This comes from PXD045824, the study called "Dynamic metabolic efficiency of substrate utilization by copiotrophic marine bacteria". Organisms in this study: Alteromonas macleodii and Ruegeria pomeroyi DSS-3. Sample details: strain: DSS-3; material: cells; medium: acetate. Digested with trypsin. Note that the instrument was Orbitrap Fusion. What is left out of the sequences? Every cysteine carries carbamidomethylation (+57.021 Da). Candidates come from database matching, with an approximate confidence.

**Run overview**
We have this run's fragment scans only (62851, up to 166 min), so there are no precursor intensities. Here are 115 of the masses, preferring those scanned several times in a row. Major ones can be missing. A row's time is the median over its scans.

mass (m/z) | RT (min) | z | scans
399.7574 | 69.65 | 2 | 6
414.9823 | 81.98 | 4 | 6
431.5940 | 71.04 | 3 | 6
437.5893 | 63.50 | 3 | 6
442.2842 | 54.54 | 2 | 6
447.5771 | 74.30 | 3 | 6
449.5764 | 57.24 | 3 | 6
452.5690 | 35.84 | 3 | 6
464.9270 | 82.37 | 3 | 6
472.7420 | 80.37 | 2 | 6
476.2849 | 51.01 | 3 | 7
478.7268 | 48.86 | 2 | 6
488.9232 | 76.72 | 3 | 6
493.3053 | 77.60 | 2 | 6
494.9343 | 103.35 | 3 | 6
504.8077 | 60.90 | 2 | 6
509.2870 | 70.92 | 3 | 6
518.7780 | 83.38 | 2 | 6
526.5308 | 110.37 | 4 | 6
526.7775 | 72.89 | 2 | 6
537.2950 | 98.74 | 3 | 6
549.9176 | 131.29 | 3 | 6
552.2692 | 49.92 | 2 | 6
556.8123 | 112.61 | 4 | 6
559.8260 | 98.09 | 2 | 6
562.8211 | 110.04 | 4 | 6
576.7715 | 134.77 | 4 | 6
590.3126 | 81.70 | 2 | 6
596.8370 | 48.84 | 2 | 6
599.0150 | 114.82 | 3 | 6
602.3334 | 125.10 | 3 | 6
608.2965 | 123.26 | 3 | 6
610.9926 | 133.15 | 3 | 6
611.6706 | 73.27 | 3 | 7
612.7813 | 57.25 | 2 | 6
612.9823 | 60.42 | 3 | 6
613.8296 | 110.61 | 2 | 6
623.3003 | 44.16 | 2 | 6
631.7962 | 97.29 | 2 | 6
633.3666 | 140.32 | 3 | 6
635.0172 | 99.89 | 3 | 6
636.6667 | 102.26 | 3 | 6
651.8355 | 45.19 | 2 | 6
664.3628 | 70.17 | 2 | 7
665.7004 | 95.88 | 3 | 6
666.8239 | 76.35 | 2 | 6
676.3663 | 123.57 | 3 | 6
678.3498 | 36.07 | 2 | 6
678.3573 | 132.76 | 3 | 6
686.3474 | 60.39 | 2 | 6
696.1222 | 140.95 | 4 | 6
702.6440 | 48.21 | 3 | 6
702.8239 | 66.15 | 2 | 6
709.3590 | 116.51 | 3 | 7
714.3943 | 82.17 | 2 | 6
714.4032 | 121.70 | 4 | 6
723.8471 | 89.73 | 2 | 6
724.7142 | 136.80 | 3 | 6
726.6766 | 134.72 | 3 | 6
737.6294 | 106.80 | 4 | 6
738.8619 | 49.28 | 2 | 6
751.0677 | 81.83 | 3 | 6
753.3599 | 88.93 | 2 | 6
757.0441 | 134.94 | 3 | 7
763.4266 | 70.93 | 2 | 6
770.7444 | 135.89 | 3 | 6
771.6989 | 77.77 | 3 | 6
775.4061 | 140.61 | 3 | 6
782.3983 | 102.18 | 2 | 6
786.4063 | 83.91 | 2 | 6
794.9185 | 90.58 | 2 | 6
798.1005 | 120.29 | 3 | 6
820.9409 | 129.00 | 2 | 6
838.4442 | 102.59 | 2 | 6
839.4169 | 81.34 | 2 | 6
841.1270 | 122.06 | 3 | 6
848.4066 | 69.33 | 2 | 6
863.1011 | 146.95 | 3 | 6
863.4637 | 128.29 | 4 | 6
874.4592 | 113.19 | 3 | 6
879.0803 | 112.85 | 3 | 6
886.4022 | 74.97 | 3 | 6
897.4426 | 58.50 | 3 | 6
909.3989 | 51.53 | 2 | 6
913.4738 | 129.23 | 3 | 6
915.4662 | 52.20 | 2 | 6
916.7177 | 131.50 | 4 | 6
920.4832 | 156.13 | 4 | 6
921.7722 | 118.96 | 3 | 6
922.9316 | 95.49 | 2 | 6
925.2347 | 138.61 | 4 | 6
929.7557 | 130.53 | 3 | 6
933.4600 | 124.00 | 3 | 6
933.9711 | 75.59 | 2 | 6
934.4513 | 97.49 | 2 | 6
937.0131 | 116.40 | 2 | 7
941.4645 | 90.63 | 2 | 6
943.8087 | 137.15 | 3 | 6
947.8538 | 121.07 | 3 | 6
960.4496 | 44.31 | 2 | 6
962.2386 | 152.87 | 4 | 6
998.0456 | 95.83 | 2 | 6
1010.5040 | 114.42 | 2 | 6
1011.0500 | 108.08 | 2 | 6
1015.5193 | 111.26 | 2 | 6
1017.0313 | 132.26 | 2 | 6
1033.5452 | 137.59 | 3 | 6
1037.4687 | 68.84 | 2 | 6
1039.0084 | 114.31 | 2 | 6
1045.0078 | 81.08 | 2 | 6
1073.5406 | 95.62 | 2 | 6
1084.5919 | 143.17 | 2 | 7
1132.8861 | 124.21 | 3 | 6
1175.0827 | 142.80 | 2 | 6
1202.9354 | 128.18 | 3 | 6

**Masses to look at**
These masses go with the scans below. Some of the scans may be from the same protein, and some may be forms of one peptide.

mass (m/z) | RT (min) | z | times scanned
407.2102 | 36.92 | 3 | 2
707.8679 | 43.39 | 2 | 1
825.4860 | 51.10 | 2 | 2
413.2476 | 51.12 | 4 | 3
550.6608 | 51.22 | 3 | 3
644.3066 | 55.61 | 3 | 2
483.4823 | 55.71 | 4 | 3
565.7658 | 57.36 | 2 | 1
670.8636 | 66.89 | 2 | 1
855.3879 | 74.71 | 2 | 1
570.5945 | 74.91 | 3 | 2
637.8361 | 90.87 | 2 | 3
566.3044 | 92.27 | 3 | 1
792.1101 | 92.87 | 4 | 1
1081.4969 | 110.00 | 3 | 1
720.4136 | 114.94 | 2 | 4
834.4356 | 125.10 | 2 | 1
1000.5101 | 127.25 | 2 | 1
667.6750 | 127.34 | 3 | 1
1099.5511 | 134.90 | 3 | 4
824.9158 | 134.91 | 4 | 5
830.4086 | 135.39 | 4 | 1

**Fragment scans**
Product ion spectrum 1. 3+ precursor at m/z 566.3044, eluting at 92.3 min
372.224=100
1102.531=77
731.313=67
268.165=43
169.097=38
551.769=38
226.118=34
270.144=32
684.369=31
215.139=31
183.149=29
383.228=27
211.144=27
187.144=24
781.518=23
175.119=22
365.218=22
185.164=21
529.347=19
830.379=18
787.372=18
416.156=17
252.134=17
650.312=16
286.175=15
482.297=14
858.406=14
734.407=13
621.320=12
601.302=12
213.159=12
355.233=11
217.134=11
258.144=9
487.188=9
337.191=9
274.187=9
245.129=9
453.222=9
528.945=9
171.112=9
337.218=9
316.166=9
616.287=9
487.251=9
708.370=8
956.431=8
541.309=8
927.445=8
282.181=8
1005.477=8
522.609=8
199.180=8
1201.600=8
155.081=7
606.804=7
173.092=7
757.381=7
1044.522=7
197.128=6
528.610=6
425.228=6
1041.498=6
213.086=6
Fragment matches:
372.224,y3
487.251,y4
650.312,y5
787.372,y6
858.406,y7
1005.477,y8
1102.531,y9
551.769,y9^2
1201.600,y10
601.302,y10^2
708.370,y12^2
528.610,y14^3
211.144,b2
282.181,b3
383.228,b4
258.144,y2-NH3
365.218,b4-H2O
183.149,a2
355.233,a4
252.134,int. PAT-H2O
268.165,int. ATI-H2O
270.144,int. PAT
286.175,int. ATI
316.166,int. PFA
416.156,int. HYD
453.222,int. PFAH
482.297,int. PATIV
616.287,int. PFAHY
731.313,int. PFAHYD
528.945,y14^3 isotope
Candidate sequences: {"LPATIVPFAHYDPQK": 0.99}
Protein: Trimethylamine-oxide aldolase (tdm, Q5LT52)

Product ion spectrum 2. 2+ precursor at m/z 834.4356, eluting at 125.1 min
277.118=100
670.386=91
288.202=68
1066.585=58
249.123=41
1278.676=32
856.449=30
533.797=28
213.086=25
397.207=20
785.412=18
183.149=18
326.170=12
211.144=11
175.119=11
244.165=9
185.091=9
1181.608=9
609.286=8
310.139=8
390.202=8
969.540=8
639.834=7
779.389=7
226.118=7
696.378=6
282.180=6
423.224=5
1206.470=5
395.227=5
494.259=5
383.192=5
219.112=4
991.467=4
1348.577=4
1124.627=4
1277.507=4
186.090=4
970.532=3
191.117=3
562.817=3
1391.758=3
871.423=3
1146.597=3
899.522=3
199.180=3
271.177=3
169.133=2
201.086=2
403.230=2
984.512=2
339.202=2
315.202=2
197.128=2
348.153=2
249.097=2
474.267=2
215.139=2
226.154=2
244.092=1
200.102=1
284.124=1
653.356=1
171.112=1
Fragment matches:
175.119,y1
288.202,y2
403.230,y3
474.267,y4
670.386,y6
785.412,y7
856.449,y8
969.540,y9
1066.585,y10
533.797,y10^2
1181.608,y11
1278.676,y12
639.834,y12^2
1391.758,y13
696.378,y13^2
277.118,b2
390.202,b3
271.177,y2-NH3
653.356,y6-NH3
249.123,a2
169.133,int. PV-CO
171.112,int. VA
183.149,int. LP-CO
185.091,int. PD-CO
197.128,int. PV
211.144,int. LP
213.086,int. PD
282.180,int. PLA
284.124,int. ADP
310.139,int. PDP
326.170,int. LPD
383.192,int. ADPV
397.207,int. DPLA
423.224,int. LPDP
494.259,int. PDPLA
609.286,int. PDPLAD
Candidate sequences: {"FELPDPLADPVADIR": 0.99}
Protein: Trimethylamine-oxide aldolase (tdm, Q5LT52)

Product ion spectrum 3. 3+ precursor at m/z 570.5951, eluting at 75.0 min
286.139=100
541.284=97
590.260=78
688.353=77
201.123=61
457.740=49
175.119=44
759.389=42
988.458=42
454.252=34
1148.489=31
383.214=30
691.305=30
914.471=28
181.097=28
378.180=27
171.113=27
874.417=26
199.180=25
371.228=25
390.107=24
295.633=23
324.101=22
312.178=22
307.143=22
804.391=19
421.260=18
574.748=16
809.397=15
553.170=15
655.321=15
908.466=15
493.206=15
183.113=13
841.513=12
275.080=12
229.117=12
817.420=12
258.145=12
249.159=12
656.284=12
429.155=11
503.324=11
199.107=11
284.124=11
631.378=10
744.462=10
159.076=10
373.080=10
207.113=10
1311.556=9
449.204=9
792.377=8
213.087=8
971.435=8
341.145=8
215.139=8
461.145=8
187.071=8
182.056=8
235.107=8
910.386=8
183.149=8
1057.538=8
Fragment matches:
175.119,y1
312.178,y2
383.214,y3
454.252,y4
541.284,y5
688.353,y6
759.389,y7
874.417,y8
988.458,y9
1148.489,y10
574.748,y10^2
1311.556,y11
656.284,y11^2
171.113,b2
286.139,b3
971.435,y9-NH3
258.145,a3
159.076,int. SA
187.071,int. DA
201.123,int. DI-CO
207.113,int. FS-CO
229.117,int. DI
235.107,int. FS
275.080,int. CN
324.101,int. YC
390.107,int. CND
449.204,int. GDIY
461.145,int. CNDA
553.170,int. YCND
Candidate sequences: {"LGDIYCNDAFSAAHR": 0.99}
Protein: Phosphoglycerate kinase (pgk, Q5LR94)

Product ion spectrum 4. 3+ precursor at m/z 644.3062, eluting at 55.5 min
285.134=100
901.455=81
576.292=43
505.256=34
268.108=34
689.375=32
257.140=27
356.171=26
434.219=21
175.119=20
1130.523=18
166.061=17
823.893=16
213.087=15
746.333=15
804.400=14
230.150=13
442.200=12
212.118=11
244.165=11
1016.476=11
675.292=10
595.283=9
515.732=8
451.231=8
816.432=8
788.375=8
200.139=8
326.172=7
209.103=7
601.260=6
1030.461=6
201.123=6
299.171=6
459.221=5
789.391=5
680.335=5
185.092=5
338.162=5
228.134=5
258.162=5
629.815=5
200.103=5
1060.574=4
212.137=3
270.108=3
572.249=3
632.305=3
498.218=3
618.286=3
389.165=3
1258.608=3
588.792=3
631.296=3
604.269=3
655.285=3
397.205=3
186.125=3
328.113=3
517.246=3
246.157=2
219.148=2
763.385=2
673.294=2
Fragment matches:
175.119,y1
246.157,y2
434.219,y4
505.256,y5
576.292,y6
689.375,y7
804.400,y8
901.455,y9
451.231,y9^2
1016.476,y10
1130.523,y11
1258.608,y12
629.815,y12^2
680.335,y13^2
788.375,y15^2
823.893,y16^2
595.283,y17^3
285.134,b2
356.171,b3
572.249,b5
673.294,b6
1030.461,b9
515.732,b9^2
338.162,b3-H2O
655.285,b6-H2O
257.140,a2
185.092,int. DP-CO
200.103,int. AAG
209.103,int. HA
212.137,int. TK-H2O
213.087,int. DP
230.150,int. TK
326.172,int. PDL
328.113,int. DPD
389.165,int. ASET
397.205,int. PDLA
459.221,int. TKND
Candidate sequences: {"FHASETKNDPDLAAGMAR": 0.99}
Protein: Phosphoglycerate kinase (pgk, Q5LR94)

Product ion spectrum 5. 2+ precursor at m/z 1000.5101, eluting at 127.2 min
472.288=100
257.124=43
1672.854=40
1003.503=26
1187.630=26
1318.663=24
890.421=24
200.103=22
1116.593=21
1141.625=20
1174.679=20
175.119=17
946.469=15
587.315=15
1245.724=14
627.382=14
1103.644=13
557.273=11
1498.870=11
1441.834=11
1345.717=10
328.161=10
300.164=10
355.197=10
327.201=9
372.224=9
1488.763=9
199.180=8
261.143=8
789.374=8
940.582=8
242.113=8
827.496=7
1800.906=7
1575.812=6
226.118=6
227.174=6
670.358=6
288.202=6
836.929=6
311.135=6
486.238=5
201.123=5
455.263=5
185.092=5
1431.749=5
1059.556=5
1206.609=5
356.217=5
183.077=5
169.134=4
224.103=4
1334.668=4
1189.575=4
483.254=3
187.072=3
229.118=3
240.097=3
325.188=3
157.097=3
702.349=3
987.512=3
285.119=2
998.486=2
Fragment matches:
175.119,y1
288.202,y2
472.288,y4
587.315,y5
702.349,y6
789.374,y7
890.421,y8
1003.503,y9
1116.593,y10
1187.630,y11
1318.663,y12
1431.749,y13
1488.763,y14
1575.812,y15
1672.854,y16
836.929,y16^2
1800.906,y18
200.103,b2
257.124,b3
328.161,b4
455.263,y4-NH3
183.077,b2-NH3
240.097,b3-NH3
311.135,b4-NH3
157.097,int. PS-CO
185.092,int. PS
199.180,int. LL-CO
201.123,int. SL
224.103,int. PSG-H2O
226.118,int. GAP
227.174,int. LL
242.113,int. PSG
355.197,int. PSGL
486.238,int. PSGLM
557.273,int. PSGLMA
Candidate sequences: {"AQGAPSGLMALLTSDDPSLR": 0.99}
Protein: Trimethylamine-oxide aldolase (tdm, Q5LT52)

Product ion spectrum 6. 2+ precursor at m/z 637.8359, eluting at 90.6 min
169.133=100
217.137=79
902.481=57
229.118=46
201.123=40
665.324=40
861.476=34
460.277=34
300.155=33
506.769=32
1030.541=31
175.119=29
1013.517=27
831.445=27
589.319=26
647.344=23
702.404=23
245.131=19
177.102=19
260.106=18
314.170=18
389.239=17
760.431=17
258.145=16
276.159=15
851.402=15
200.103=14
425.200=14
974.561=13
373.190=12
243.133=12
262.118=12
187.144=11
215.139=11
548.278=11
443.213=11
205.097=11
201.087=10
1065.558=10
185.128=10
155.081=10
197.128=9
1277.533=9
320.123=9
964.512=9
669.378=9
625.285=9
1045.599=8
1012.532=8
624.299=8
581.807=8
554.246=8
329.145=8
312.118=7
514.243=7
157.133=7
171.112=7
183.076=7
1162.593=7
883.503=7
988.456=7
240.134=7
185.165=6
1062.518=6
Fragment matches:
276.159,y2
389.239,y3
460.277,y4
589.319,y5
702.404,y6
831.445,y7
902.481,y8
1030.541,y9
245.131,b2
373.190,b3
258.145,y2-H2O
1012.532,y9-H2O
1013.517,y9-NH3
506.769,y9-H2O^2
217.137,a2
314.170,int. AEL
329.145,int. QAE
443.213,int. AELE
Candidate sequences: {"LMQAELEALEK": 0.99}
Protein: Phosphoglycerate kinase (pgk, Q5LR94)

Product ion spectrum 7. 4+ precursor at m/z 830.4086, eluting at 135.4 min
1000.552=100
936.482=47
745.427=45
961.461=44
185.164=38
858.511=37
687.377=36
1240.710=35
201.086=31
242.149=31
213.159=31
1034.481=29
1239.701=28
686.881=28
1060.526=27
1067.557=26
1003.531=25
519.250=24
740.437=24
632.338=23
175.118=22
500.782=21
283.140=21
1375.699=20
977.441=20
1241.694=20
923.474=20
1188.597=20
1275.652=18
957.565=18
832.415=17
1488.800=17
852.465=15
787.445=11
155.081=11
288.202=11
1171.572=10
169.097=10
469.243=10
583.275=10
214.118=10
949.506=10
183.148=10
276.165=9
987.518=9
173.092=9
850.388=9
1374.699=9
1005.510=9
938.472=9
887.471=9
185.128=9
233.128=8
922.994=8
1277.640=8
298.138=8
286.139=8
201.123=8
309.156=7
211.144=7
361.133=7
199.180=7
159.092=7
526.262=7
Fragment matches:
175.118,y1
276.165,y2
519.250,y4
632.338,y5
745.427,y6
858.511,y7
957.565,y8
1239.701,y11
887.471,y16^2
922.994,y17^2
987.518,y18^2
213.159,b2
977.441,b9
185.164,a2
283.140,int. QPG
1240.710,y11 isotope
Candidate sequences: {"VLFADDCVGPAAEEAAEALQPGQVLLLENTR plus a sodium ion in place of a proton (+21.982 Da), site not determined": 0.40}
Protein: Phosphoglycerate kinase (pgk, Q5LR94), if the peptide is right

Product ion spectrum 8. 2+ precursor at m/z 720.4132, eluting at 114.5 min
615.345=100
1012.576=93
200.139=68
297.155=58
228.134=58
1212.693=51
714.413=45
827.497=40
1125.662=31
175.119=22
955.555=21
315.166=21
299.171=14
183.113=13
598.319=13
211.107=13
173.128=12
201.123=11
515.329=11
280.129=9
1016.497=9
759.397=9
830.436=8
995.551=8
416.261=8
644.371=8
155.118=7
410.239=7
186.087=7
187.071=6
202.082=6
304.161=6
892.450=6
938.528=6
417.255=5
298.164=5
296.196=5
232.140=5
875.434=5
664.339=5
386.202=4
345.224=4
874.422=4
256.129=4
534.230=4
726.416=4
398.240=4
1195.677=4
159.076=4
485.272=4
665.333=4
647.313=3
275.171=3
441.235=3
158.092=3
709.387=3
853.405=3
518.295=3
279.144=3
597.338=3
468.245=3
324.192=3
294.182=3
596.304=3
Fragment matches:
175.119,y1
304.161,y2
518.295,y4
615.345,y5
714.413,y6
827.497,y7
955.555,y8
1012.576,y9
1125.662,y10
1212.693,y11
228.134,b2
315.166,b3
485.272,b5
726.416,b7
158.092,y1-NH3
597.338,y5-H2O
598.319,y5-NH3
938.528,y8-NH3
995.551,y9-NH3
1195.677,y11-NH3
211.107,b2-NH3
297.155,b3-H2O
410.239,b4-H2O
468.245,b5-NH3
596.304,b6-NH3
709.387,b7-NH3
200.139,a2
173.128,int. LS-CO
183.113,int. LS-H2O
186.087,int. GQ
201.123,int. LS
299.171,int. LGQ
386.202,int. SLGQ
398.240,int. GQLV
441.235,int. PTLE
Candidate sequences: {"NLSLGQLVPTLER": 0.99}
Protein: Phosphoglycerate kinase (pgk, Q5LR94)

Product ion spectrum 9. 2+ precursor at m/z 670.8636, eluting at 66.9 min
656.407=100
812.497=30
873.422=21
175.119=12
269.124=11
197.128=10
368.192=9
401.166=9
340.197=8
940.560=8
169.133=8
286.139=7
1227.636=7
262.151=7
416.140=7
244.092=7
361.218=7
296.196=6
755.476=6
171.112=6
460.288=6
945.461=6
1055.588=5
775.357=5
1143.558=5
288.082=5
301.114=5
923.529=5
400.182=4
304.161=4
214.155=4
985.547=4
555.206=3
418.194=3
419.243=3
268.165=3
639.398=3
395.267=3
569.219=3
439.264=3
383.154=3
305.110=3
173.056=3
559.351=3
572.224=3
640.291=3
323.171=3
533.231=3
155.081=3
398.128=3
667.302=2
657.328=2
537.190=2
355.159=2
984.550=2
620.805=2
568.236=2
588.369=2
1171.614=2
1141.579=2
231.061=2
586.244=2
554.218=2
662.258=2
Fragment matches:
175.119,y1
262.151,y2
361.218,y3
460.288,y4
559.351,y5
656.407,y6
755.476,y7
812.497,y8
940.560,y9
1055.588,y10
1227.636,y12
171.112,b2
286.139,b3
401.166,b4
586.244,b6
923.529,y9-NH3
383.154,b4-H2O
568.236,b6-H2O
569.219,b6-NH3
667.302,b7-H2O
173.056,int. GD
231.061,int. DD
244.092,int. DQ
288.082,int. GDD
296.196,int. VPV
301.114,int. DQG
395.267,int. VPVV
400.182,int. DQGV
416.140,int. GDDQ
Candidate sequences: {"IGDDQGVPVVVSR": 0.99}
Protein: Trimethylamine-oxide aldolase (tdm, Q5LT52)
Probably mixed in: VPGNVPNQDMLR [z=2] - b2 197.128, b4 368.192, y3 419.243, y7 873.422, y10 1143.558

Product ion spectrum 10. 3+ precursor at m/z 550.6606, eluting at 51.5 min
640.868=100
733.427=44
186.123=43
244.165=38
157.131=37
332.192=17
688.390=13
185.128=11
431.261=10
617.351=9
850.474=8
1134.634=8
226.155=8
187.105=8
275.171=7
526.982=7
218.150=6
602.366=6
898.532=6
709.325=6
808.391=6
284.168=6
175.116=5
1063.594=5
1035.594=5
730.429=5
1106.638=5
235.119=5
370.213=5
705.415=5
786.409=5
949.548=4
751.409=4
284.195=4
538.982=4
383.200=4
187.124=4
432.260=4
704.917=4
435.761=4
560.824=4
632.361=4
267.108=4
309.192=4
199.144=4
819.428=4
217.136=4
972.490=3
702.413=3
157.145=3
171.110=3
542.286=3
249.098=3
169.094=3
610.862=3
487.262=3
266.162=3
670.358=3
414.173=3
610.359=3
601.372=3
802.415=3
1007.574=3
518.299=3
Fragment matches:
218.150,y2
275.171,y3
332.192,y4
431.261,y5
601.372,y7
702.413,y8
898.532,y10
640.868,y13^2
704.917,y14^2
733.427,y15^2
526.982,y16^3
185.128,b2
560.824,b11^2
610.359,b12^2
632.361,y13-NH3^2
157.131,a2
186.123,int. GK
199.144,int. VV
226.155,int. KP
383.200,int. PER
610.862,b12^2 isotope
705.415,y14^2 isotope
Candidate sequences: {"ALGKPERPVTAVVGGAK": 0.99}
Protein: Phosphoglycerate kinase (pgk, Q5LR94)

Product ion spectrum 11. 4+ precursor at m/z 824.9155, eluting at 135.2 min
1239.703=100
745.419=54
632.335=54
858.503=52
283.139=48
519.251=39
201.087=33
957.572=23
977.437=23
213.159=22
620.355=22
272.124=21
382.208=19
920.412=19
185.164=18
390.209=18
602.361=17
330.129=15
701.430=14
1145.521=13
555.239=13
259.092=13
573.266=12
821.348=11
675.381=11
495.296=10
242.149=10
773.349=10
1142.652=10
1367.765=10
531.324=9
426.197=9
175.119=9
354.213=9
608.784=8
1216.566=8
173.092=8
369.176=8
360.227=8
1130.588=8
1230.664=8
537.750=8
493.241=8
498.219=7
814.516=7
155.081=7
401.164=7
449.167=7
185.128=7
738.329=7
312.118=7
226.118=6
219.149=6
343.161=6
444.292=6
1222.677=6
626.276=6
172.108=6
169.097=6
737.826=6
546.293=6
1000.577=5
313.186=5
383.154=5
Fragment matches:
175.119,y1
390.209,y3
519.251,y4
632.335,y5
745.419,y6
858.503,y7
957.572,y8
1142.652,y10
1239.703,y11
620.355,y11^2
1367.765,y12
213.159,b2
360.227,b3
546.293,b5
821.348,b7
920.412,b8
977.437,b9
1145.521,b11
1216.566,b12
1222.677,y11-NH3
675.381,y12-H2O^2
185.164,a2
155.081,int. GP
169.097,int. PA
173.092,int. AE-CO
185.128,int. AL
201.087,int. AE
226.118,int. QP
242.149,int. LQ
259.092,int. EE
272.124,int. AAE
283.139,int. QPG
312.118,int. AEE-H2O
313.186,int. ALQ
330.129,int. AEE
343.161,int. AAEA
369.176,int. PAAE
382.208,int. PGQV
401.164,int. AAEE
449.167,int. FADD
498.219,int. PAAEE
Candidate sequences: {"VLFADDCVGPAAEEAAEALQPGQVLLLENTR": 0.99}
Protein: Phosphoglycerate kinase (pgk, Q5LR94)
Probably mixed in: FVEAGKLDGAAAITEDALVASGLVR [z=3] - y4 444.292, y5 531.324, y6 602.361, y7 701.430, y8 814.516, y10 1000.577, b12 1130.588, y12 1230.664

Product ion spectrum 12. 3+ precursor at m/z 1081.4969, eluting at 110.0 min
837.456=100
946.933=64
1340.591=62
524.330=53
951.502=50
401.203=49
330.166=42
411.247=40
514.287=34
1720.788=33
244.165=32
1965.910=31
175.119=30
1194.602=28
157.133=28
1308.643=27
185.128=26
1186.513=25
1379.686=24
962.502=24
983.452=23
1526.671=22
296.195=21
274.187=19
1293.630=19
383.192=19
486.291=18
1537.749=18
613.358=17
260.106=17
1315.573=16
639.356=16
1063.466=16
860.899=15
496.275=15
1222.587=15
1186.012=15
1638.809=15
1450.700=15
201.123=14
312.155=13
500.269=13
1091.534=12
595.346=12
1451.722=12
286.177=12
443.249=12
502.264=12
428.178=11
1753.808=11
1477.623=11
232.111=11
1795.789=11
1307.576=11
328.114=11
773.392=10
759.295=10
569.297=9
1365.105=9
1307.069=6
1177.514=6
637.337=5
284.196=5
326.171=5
Fragment matches:
175.119,y1
274.187,y2
411.247,y3
524.330,y4
639.356,y5
837.456,y7
951.502,y8
569.297,y9^2
1194.602,y10
1308.643,y11
1379.686,y12
1537.749,y14
1638.809,y15
1753.808,y16
1965.910,y18
983.452,y18^2
1063.466,y19^2
1186.012,y22^2
1315.573,y24^2
1365.105,y25^2
185.128,b2
286.177,b3
401.203,b4
514.287,b5
613.358,b6
773.392,b7
1177.514,y22-NH3^2
1307.069,y24-NH3^2
383.192,b4-H2O
496.275,b5-H2O
595.346,b6-H2O
157.133,a2
486.291,a5
232.111,int. VC-CO
260.106,int. VC
312.155,int. LTD-H2O
328.114,int. PDD
330.166,int. LTD
428.178,int. NPTD
443.249,int. LTDL
1186.513,y22^2 isotope
1307.576,y24-NH3^2 isotope
Candidate sequences: {"ALTDLVCVSSACPDDTSAANGWNPTDIHVR": 0.99}
Protein: Trimethylamine-oxide aldolase (tdm, Q5LT52)

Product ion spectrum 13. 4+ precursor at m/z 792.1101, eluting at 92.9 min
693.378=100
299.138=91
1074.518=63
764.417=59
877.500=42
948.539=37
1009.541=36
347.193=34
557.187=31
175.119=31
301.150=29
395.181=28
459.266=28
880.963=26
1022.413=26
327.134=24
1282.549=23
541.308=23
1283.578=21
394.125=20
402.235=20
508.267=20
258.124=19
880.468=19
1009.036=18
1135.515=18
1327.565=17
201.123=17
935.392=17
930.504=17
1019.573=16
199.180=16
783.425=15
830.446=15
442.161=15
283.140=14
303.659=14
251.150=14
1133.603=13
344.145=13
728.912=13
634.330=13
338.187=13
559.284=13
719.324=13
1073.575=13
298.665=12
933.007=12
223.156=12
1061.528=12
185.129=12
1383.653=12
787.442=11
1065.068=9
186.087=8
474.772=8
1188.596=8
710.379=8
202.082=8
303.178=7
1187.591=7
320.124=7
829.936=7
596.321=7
Fragment matches:
175.119,y1
303.178,y3
459.266,y5
596.321,y6
298.665,y6^2
693.378,y7
347.193,y7^2
764.417,y8
877.500,y9
948.539,y10
474.772,y10^2
1019.573,y11
1133.603,y12
327.134,b2
442.161,b3
557.187,b4
299.138,a2
185.129,int. AL
186.087,int. NA
223.156,int. HI-CO
251.150,int. HI
344.145,int. DDI
394.125,int. YDD
Candidate sequences: {"YYDDIGYPGHINCSDNFNAALAPHGVAGR as its M+1 isotope": 0.55, "YYDDIGYPGHIN[+0.9840]CSDNFNAALAPHGVAGR": 0.20, "YYDDIGYPGHINCSDN[+0.9840]FNAALAPHGVAGR": 0.15}
Protein: Trimethylamine-oxide aldolase (tdm, Q5LT52)

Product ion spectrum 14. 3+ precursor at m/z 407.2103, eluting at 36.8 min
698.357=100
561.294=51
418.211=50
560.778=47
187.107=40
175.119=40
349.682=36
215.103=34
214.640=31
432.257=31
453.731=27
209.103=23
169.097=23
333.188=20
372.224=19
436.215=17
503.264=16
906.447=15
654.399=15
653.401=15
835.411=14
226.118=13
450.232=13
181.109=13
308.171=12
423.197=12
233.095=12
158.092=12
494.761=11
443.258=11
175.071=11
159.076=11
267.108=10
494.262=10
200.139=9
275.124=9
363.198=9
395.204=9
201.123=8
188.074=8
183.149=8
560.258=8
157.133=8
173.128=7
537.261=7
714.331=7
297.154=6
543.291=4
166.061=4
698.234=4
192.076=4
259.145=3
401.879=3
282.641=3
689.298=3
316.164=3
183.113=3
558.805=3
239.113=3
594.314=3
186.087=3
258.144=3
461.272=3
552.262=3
Fragment matches:
175.119,y1
333.188,y3
432.257,y4
561.294,y5
698.357,y6
349.682,y6^2
835.411,y7
418.211,y7^2
906.447,y8
453.731,y8^2
503.264,y9^2
560.778,y10^2
215.103,b2
158.092,y1-NH3
316.164,y3-NH3
543.291,y5-H2O
494.262,y9-H2O^2
552.262,y10-NH3^2
187.107,a2
159.076,int. GT
181.109,int. AH-CO
209.103,int. AH
239.113,int. HE-CO
258.144,int. VGT
267.108,int. HE
275.124,int. HH
308.171,int. VAH
423.197,int. DVAH
494.761,y9-H2O^2 isotope
Candidate sequences: {"VDVAHHEVGTR": 0.99}
Protein: Trimethylamine-oxide aldolase (tdm, Q5LT52)

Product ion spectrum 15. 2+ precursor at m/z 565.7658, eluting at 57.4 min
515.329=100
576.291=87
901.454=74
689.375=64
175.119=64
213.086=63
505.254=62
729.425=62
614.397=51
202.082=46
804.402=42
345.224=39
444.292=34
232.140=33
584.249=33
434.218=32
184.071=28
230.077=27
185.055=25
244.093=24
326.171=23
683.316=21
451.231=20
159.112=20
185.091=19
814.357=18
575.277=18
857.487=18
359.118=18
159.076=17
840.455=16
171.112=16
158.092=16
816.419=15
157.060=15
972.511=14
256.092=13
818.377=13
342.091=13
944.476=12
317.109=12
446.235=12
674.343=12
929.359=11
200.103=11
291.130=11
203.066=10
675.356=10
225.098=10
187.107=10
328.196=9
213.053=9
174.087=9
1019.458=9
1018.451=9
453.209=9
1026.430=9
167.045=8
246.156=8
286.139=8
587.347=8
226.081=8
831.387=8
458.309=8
Compared with scan 4, this peptide measures about 800.38 Da lighter. The peaks in common include that scan's y2, y4, y5, y6, y7, y8, y9 and y9^2. Shifted by that mass: scan 4's b9 to 230.077 (b2 here).
Fragment matches:
175.119,y1
246.156,y2
434.218,y4
505.254,y5
576.291,y6
689.375,y7
804.402,y8
901.454,y9
451.231,y9^2
230.077,b2
158.092,y1-NH3
213.053,b2-NH3
202.082,a2
200.103,int. AAG
326.171,int. PDL
Candidate sequences: {"NDPDLAAGMAR": 0.99}
Protein: Phosphoglycerate kinase (pgk, Q5LR94)
Probably mixed in: ASDQDVAVLGR [z=2] - b2 159.076, y2 232.140, y3 345.224, y4 444.292, y5 515.329, y6 614.397, y7 729.425, y8 857.487, y9 972.511

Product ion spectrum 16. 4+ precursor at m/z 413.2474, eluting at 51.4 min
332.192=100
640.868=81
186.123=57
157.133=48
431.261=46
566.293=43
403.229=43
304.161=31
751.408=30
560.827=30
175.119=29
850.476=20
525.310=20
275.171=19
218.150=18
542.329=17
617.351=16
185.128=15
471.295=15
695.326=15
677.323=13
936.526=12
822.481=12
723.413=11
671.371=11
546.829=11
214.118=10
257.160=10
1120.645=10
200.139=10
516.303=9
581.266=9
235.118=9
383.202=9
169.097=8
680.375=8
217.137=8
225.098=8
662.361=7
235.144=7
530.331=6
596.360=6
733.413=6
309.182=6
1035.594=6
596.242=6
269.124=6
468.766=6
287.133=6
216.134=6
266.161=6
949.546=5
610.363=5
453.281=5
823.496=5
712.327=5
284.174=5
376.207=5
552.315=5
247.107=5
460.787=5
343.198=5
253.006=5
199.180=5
Same neutral mass as scan 10, at another charge and at about the same time. Shared peaks include that scan's b2, b11^2, b12^2, y2, y3, y4, y5 and y13^2.
Fragment matches:
218.150,y2
275.171,y3
332.192,y4
431.261,y5
216.134,y5^2
530.331,y6
640.868,y13^2
185.128,b2
525.310,b10^2
1120.645,b11
560.827,b11^2
610.363,b12^2
200.139,y2-H2O
257.160,y3-H2O
343.198,y8-NH3^2
516.303,b10-H2O^2
552.315,b11-NH3^2
157.133,a2
186.123,int. GK
214.118,int. VGG
383.202,int. PER
680.375,int. PERPVT
Candidate sequences: {"ALGKPERPVTAVVGGAK": 0.99}
Protein: Phosphoglycerate kinase (pgk, Q5LR94)

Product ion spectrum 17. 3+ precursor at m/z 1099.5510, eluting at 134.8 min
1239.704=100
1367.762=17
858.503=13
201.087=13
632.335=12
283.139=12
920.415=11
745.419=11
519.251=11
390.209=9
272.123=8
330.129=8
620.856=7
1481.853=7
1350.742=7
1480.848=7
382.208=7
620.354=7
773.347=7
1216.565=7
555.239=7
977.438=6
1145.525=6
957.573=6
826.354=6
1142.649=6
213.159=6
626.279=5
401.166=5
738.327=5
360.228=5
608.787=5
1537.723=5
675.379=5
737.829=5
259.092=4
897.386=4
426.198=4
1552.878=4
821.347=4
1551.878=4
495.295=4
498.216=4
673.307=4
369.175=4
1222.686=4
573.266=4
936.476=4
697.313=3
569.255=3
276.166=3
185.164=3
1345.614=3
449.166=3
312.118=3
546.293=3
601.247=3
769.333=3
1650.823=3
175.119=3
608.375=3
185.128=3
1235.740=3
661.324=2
Same neutral mass as scan 11, in a different charge state and at about the same time. Recurring here: that scan's y5, y6, y7, y8, y10, y11, y11^2 and y12.
Fragment matches:
175.119,y1
276.166,y2
390.209,y3
519.251,y4
632.335,y5
745.419,y6
858.503,y7
957.573,y8
1142.649,y10
1239.704,y11
620.354,y11^2
1367.762,y12
1480.848,y13
1551.878,y14
213.159,b2
360.228,b3
546.293,b5
661.324,b6
821.347,b7
920.415,b8
977.438,b9
1145.525,b11
1216.565,b12
1345.614,b13
1222.686,y11-NH3
1350.742,y12-NH3
675.379,y12-H2O^2
185.164,a2
185.128,int. AL
201.087,int. AE
259.092,int. EE
272.123,int. AAE
283.139,int. QPG
312.118,int. AEE-H2O
330.129,int. AEE
369.175,int. PAAE
382.208,int. PGQV
401.166,int. AAEE
449.166,int. FADD
495.295,int. PGQVL
498.216,int. PAAEE
569.255,int. PAAEEA
608.375,int. PGQVLL
620.856,y11^2 isotope
1481.853,y13 isotope
1552.878,y14 isotope
Candidate sequences: {"VLFADDCVGPAAEEAAEALQPGQVLLLENTR": 0.99}
Protein: Phosphoglycerate kinase (pgk, Q5LR94)

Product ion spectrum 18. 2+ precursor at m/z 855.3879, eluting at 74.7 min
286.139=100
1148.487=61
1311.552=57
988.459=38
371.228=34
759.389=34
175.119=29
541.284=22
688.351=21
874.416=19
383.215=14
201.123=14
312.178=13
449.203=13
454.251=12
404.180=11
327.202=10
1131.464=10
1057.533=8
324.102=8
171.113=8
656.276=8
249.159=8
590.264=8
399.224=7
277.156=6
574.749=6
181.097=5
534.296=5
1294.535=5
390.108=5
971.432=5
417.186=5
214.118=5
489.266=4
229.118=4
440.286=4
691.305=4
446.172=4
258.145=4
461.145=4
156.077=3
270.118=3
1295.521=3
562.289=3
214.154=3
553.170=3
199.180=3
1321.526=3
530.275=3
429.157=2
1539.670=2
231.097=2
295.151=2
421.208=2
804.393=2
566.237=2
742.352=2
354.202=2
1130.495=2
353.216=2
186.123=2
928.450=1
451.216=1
Same neutral mass as scan 3, in a different charge state and at about the same time. Shared peaks include scan 3's y6, y7, y8, y9, y10, y10^2, y11 and y11^2.
Fragment matches:
175.119,y1
312.178,y2
383.215,y3
454.251,y4
541.284,y5
688.351,y6
759.389,y7
874.416,y8
988.459,y9
1148.487,y10
574.749,y10^2
1311.552,y11
656.276,y11^2
1539.670,y13
171.113,b2
286.139,b3
399.224,b4
562.289,b5
295.151,y2-NH3
971.432,y9-NH3
1131.464,y10-NH3
566.237,y10-NH3^2
1294.535,y11-NH3
258.145,a3
371.228,a4
534.296,a5
201.123,int. DI-CO
229.118,int. DI
249.159,int. IY-CO
277.156,int. IY
324.102,int. YC
390.108,int. CND
449.203,int. GDIY
461.145,int. CNDA
553.170,int. YCND
Candidate sequences: {"LGDIYCNDAFSAAHR": 0.99}
Protein: Phosphoglycerate kinase (pgk, Q5LR94)

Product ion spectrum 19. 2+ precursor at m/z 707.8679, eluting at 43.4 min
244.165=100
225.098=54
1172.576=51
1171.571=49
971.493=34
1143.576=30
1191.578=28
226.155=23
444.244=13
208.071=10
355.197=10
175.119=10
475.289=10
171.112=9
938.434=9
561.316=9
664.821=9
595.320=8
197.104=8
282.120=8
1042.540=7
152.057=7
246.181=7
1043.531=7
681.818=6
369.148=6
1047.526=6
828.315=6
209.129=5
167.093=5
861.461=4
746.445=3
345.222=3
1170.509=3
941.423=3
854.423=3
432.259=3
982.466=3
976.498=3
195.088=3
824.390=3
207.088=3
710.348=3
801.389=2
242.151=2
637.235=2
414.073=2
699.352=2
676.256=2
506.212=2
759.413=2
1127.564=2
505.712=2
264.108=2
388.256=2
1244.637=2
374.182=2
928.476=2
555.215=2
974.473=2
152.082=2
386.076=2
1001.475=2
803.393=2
Fragment matches:
244.165,y2
444.244,y4
854.423,y8
1244.637,y11
171.112,b2
242.151,b3
561.316,b5
759.413,b7
971.493,b9
1042.540,b10
1171.571,b11
226.155,y2-H2O
355.197,y3-H2O
1143.576,a11
699.352,precursor-NH3^2
1172.576,b11 isotope
Candidate sequences: {"AVAYRPTPDAEPK": 0.99}
Protein: Trimethylamine-oxide aldolase (tdm, Q5LT52)
Probably mixed in: SHGSADDTGISAAVK [z=2] - b2 225.098, y2 246.181, b3 282.120, b4 369.148, y4 388.256, y5 475.289, b6 555.215, y8 746.445, b9 828.315, y9 861.461, y10 976.498, y11 1047.526, y13 1191.578

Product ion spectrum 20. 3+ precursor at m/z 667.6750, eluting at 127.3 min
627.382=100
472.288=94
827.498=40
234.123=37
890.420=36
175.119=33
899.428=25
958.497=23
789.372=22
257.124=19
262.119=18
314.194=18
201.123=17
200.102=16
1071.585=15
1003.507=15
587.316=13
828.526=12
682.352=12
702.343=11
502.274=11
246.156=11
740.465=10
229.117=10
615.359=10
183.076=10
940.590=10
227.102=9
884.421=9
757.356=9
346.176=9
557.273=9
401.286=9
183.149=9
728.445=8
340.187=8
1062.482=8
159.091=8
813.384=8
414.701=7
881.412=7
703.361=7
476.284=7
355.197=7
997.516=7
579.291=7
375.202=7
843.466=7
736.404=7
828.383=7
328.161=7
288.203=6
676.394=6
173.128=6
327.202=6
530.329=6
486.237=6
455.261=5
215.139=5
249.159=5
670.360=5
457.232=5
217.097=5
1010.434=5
Fragment matches:
175.119,y1
288.203,y2
472.288,y4
587.316,y5
702.343,y6
789.372,y7
890.420,y8
1003.507,y9
200.102,b2
257.124,b3
328.161,b4
682.352,b8
813.384,b9
884.421,b10
997.516,b11
455.261,y4-NH3
183.076,b2-NH3
355.197,int. PSGL
486.237,int. PSGLM
557.273,int. PSGLMA
Candidate sequences: {"AQGAPSGLMALLTSDDPSLR as its M+1 isotope": 0.99}
Protein: Trimethylamine-oxide aldolase (tdm, Q5LT52)

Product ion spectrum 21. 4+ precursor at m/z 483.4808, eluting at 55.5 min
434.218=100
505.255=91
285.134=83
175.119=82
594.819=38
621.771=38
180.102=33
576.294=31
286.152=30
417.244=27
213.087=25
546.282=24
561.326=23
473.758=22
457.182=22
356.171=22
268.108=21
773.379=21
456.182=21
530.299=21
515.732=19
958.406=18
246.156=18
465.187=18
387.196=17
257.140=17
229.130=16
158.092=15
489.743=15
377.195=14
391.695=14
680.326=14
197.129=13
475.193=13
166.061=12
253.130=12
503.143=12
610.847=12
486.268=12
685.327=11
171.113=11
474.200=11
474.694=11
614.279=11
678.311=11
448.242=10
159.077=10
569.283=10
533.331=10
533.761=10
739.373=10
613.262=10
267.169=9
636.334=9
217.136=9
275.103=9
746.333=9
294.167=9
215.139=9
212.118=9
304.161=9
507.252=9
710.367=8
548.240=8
The same neutral mass as scan 4, at another charge and at about the same time. The peaks in common include scan 4's b2, b3, b9^2, y1, y2, y4, y5 and y6.
Fragment matches:
175.119,y1
246.156,y2
377.195,y3
434.218,y4
505.255,y5
253.130,y5^2
576.294,y6
285.134,b2
356.171,b3
515.732,b9^2
621.771,b11^2
678.311,b12^2
158.092,y1-NH3
229.130,y2-NH3
613.262,b11-NH3^2
257.140,a2
159.077,int. AS
213.087,int. DP
Candidate sequences: {"FHASETKNDPDLAAGMAR": 0.99}
Protein: Phosphoglycerate kinase (pgk, Q5LR94)

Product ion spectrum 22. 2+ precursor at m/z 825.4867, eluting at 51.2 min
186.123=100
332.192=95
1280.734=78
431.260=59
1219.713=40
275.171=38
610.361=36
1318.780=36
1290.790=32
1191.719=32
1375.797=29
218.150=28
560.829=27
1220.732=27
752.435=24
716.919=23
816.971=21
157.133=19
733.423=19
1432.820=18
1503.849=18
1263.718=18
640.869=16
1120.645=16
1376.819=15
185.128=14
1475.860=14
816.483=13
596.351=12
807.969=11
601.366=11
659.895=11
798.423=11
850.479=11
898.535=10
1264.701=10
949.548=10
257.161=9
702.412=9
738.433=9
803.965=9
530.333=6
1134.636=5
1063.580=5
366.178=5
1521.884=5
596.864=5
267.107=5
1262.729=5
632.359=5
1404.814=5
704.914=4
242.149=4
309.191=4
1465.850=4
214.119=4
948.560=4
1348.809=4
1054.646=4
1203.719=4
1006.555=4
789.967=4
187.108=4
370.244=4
The same neutral mass as scan 10, at another charge and at about the same time. Shared peaks include scan 10's y4, y5, y7, y8, y10, y13^2, y14^2 and y15^2.
Fragment matches:
218.150,y2
275.171,y3
332.192,y4
431.260,y5
530.333,y6
601.366,y7
702.412,y8
898.535,y10
1280.734,y13
640.869,y13^2
704.914,y14^2
1465.850,y15
733.423,y15^2
789.967,y16^2
185.128,b2
242.149,b3
370.244,b4
752.435,b7
948.560,b9
1120.645,b11
560.829,b11^2
1219.713,b12
610.361,b12^2
1318.780,b13
659.895,b13^2
1375.797,b14
1432.820,b15
716.919,b15^2
1503.849,b16
257.161,y3-H2O
1262.729,y13-H2O
632.359,y13-NH3^2
157.133,a2
1191.719,a12
1290.790,a13
1475.860,a16
816.483,precursor-H2O^2
816.971,precursor-NH3^2
186.123,int. GK
214.119,int. VGG
Candidate sequences: {"ALGKPERPVTAVVGGAK": 0.99}
Protein: Phosphoglycerate kinase (pgk, Q5LR94)

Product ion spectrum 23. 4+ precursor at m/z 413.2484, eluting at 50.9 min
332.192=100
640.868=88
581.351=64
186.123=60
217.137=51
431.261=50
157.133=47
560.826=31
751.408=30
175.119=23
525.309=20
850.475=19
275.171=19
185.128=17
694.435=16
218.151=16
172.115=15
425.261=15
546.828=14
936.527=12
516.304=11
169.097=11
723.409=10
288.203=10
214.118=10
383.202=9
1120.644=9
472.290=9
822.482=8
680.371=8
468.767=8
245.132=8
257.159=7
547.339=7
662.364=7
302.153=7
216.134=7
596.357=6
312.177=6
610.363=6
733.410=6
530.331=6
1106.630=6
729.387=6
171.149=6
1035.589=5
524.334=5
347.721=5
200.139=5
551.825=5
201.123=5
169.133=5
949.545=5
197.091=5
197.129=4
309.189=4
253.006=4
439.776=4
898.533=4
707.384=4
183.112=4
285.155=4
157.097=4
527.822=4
Same precursor as scan 16. Recurring here: that scan's b12^2, y2, y3, y4, y5, y5^2, y6 and y13^2.
Fragment matches:
218.151,y2
275.171,y3
332.192,y4
431.261,y5
216.134,y5^2
530.331,y6
898.533,y10
527.822,y11^2
640.868,y13^2
185.128,b2
525.309,b10^2
1120.644,b11
560.826,b11^2
610.363,b12^2
200.139,y2-H2O
201.123,y2-NH3
257.159,y3-H2O
516.304,b10-H2O^2
551.825,b11-H2O^2
157.133,a2
157.097,int. VG
169.133,int. PV-CO
186.123,int. GK
197.129,int. PV
214.118,int. VGG
285.155,int. VGGA
383.202,int. PER
680.371,int. PERPVT
Candidate sequences: {"ALGKPERPVTAVVGGAK": 0.99}
Protein: Phosphoglycerate kinase (pgk, Q5LR94)
Probably mixed in: MLGVIHR [z=2] - y1 175.119, b2 245.132, b3 302.153, y2 312.177, y3 425.261, y5 581.351, y6 694.435

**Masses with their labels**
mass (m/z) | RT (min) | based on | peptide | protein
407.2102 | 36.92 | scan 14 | VDVAHHEVGTR | tdm
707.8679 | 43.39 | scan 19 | AVAYRPTPDAEPK | tdm
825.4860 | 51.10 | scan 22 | ALGKPERPVTAVVGGAK | pgk
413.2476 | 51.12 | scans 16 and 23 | ALGKPERPVTAVVGGAK | pgk
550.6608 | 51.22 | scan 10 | ALGKPERPVTAVVGGAK | pgk
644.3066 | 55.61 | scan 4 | FHASETKNDPDLAAGMAR | pgk
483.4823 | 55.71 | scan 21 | FHASETKNDPDLAAGMAR | pgk
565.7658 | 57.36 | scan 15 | NDPDLAAGMAR | pgk
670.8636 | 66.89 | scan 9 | IGDDQGVPVVVSR | tdm
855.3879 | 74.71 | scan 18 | LGDIYCNDAFSAAHR | pgk
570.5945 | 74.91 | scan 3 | LGDIYCNDAFSAAHR | pgk
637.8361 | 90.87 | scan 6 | LMQAELEALEK | pgk
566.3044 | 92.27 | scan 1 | LPATIVPFAHYDPQK | tdm
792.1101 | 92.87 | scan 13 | YYDDIGYPGHINCSDNFNAALAPHGVAGR as its M+1 isotope (uncertain) | tdm
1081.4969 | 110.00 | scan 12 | ALTDLVCVSSACPDDTSAANGWNPTDIHVR | tdm
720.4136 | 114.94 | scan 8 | NLSLGQLVPTLER | pgk
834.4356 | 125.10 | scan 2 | FELPDPLADPVADIR | tdm
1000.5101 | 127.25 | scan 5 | AQGAPSGLMALLTSDDPSLR | tdm
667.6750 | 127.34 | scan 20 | AQGAPSGLMALLTSDDPSLR as its M+1 isotope | tdm
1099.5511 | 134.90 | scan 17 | VLFADDCVGPAAEEAAEALQPGQVLLLENTR | pgk
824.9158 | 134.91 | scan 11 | VLFADDCVGPAAEEAAEALQPGQVLLLENTR | pgk
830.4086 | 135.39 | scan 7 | VLFADDCVGPAAEEAAEALQPGQVLLLENTR + a sodium ion in place of a proton (+21.982 Da) (site open) (only a guess) | pgk, if the peptide is right

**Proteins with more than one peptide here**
- Scans 1, 2, 5, 9, 12, 13, 14, 19 and 20: 8 peptides of Trimethylamine-oxide aldolase (tdm, Q5LT52). These scans cover residues 83-102, 179-193, 291-319, 356-385, 396-408, 591-603, 747-757 and 770-784 of its 789 residues.
- Scans 3, 4, 6, 8, 10, 11, 15, 16, 17, 18, 21, 22 and 23: 7 peptides of Phosphoglycerate kinase (pgk, Q5LR94). These scans cover residues 70-82, 88-151 and 170-197 of its 398 residues. Scan 7 may belong here too.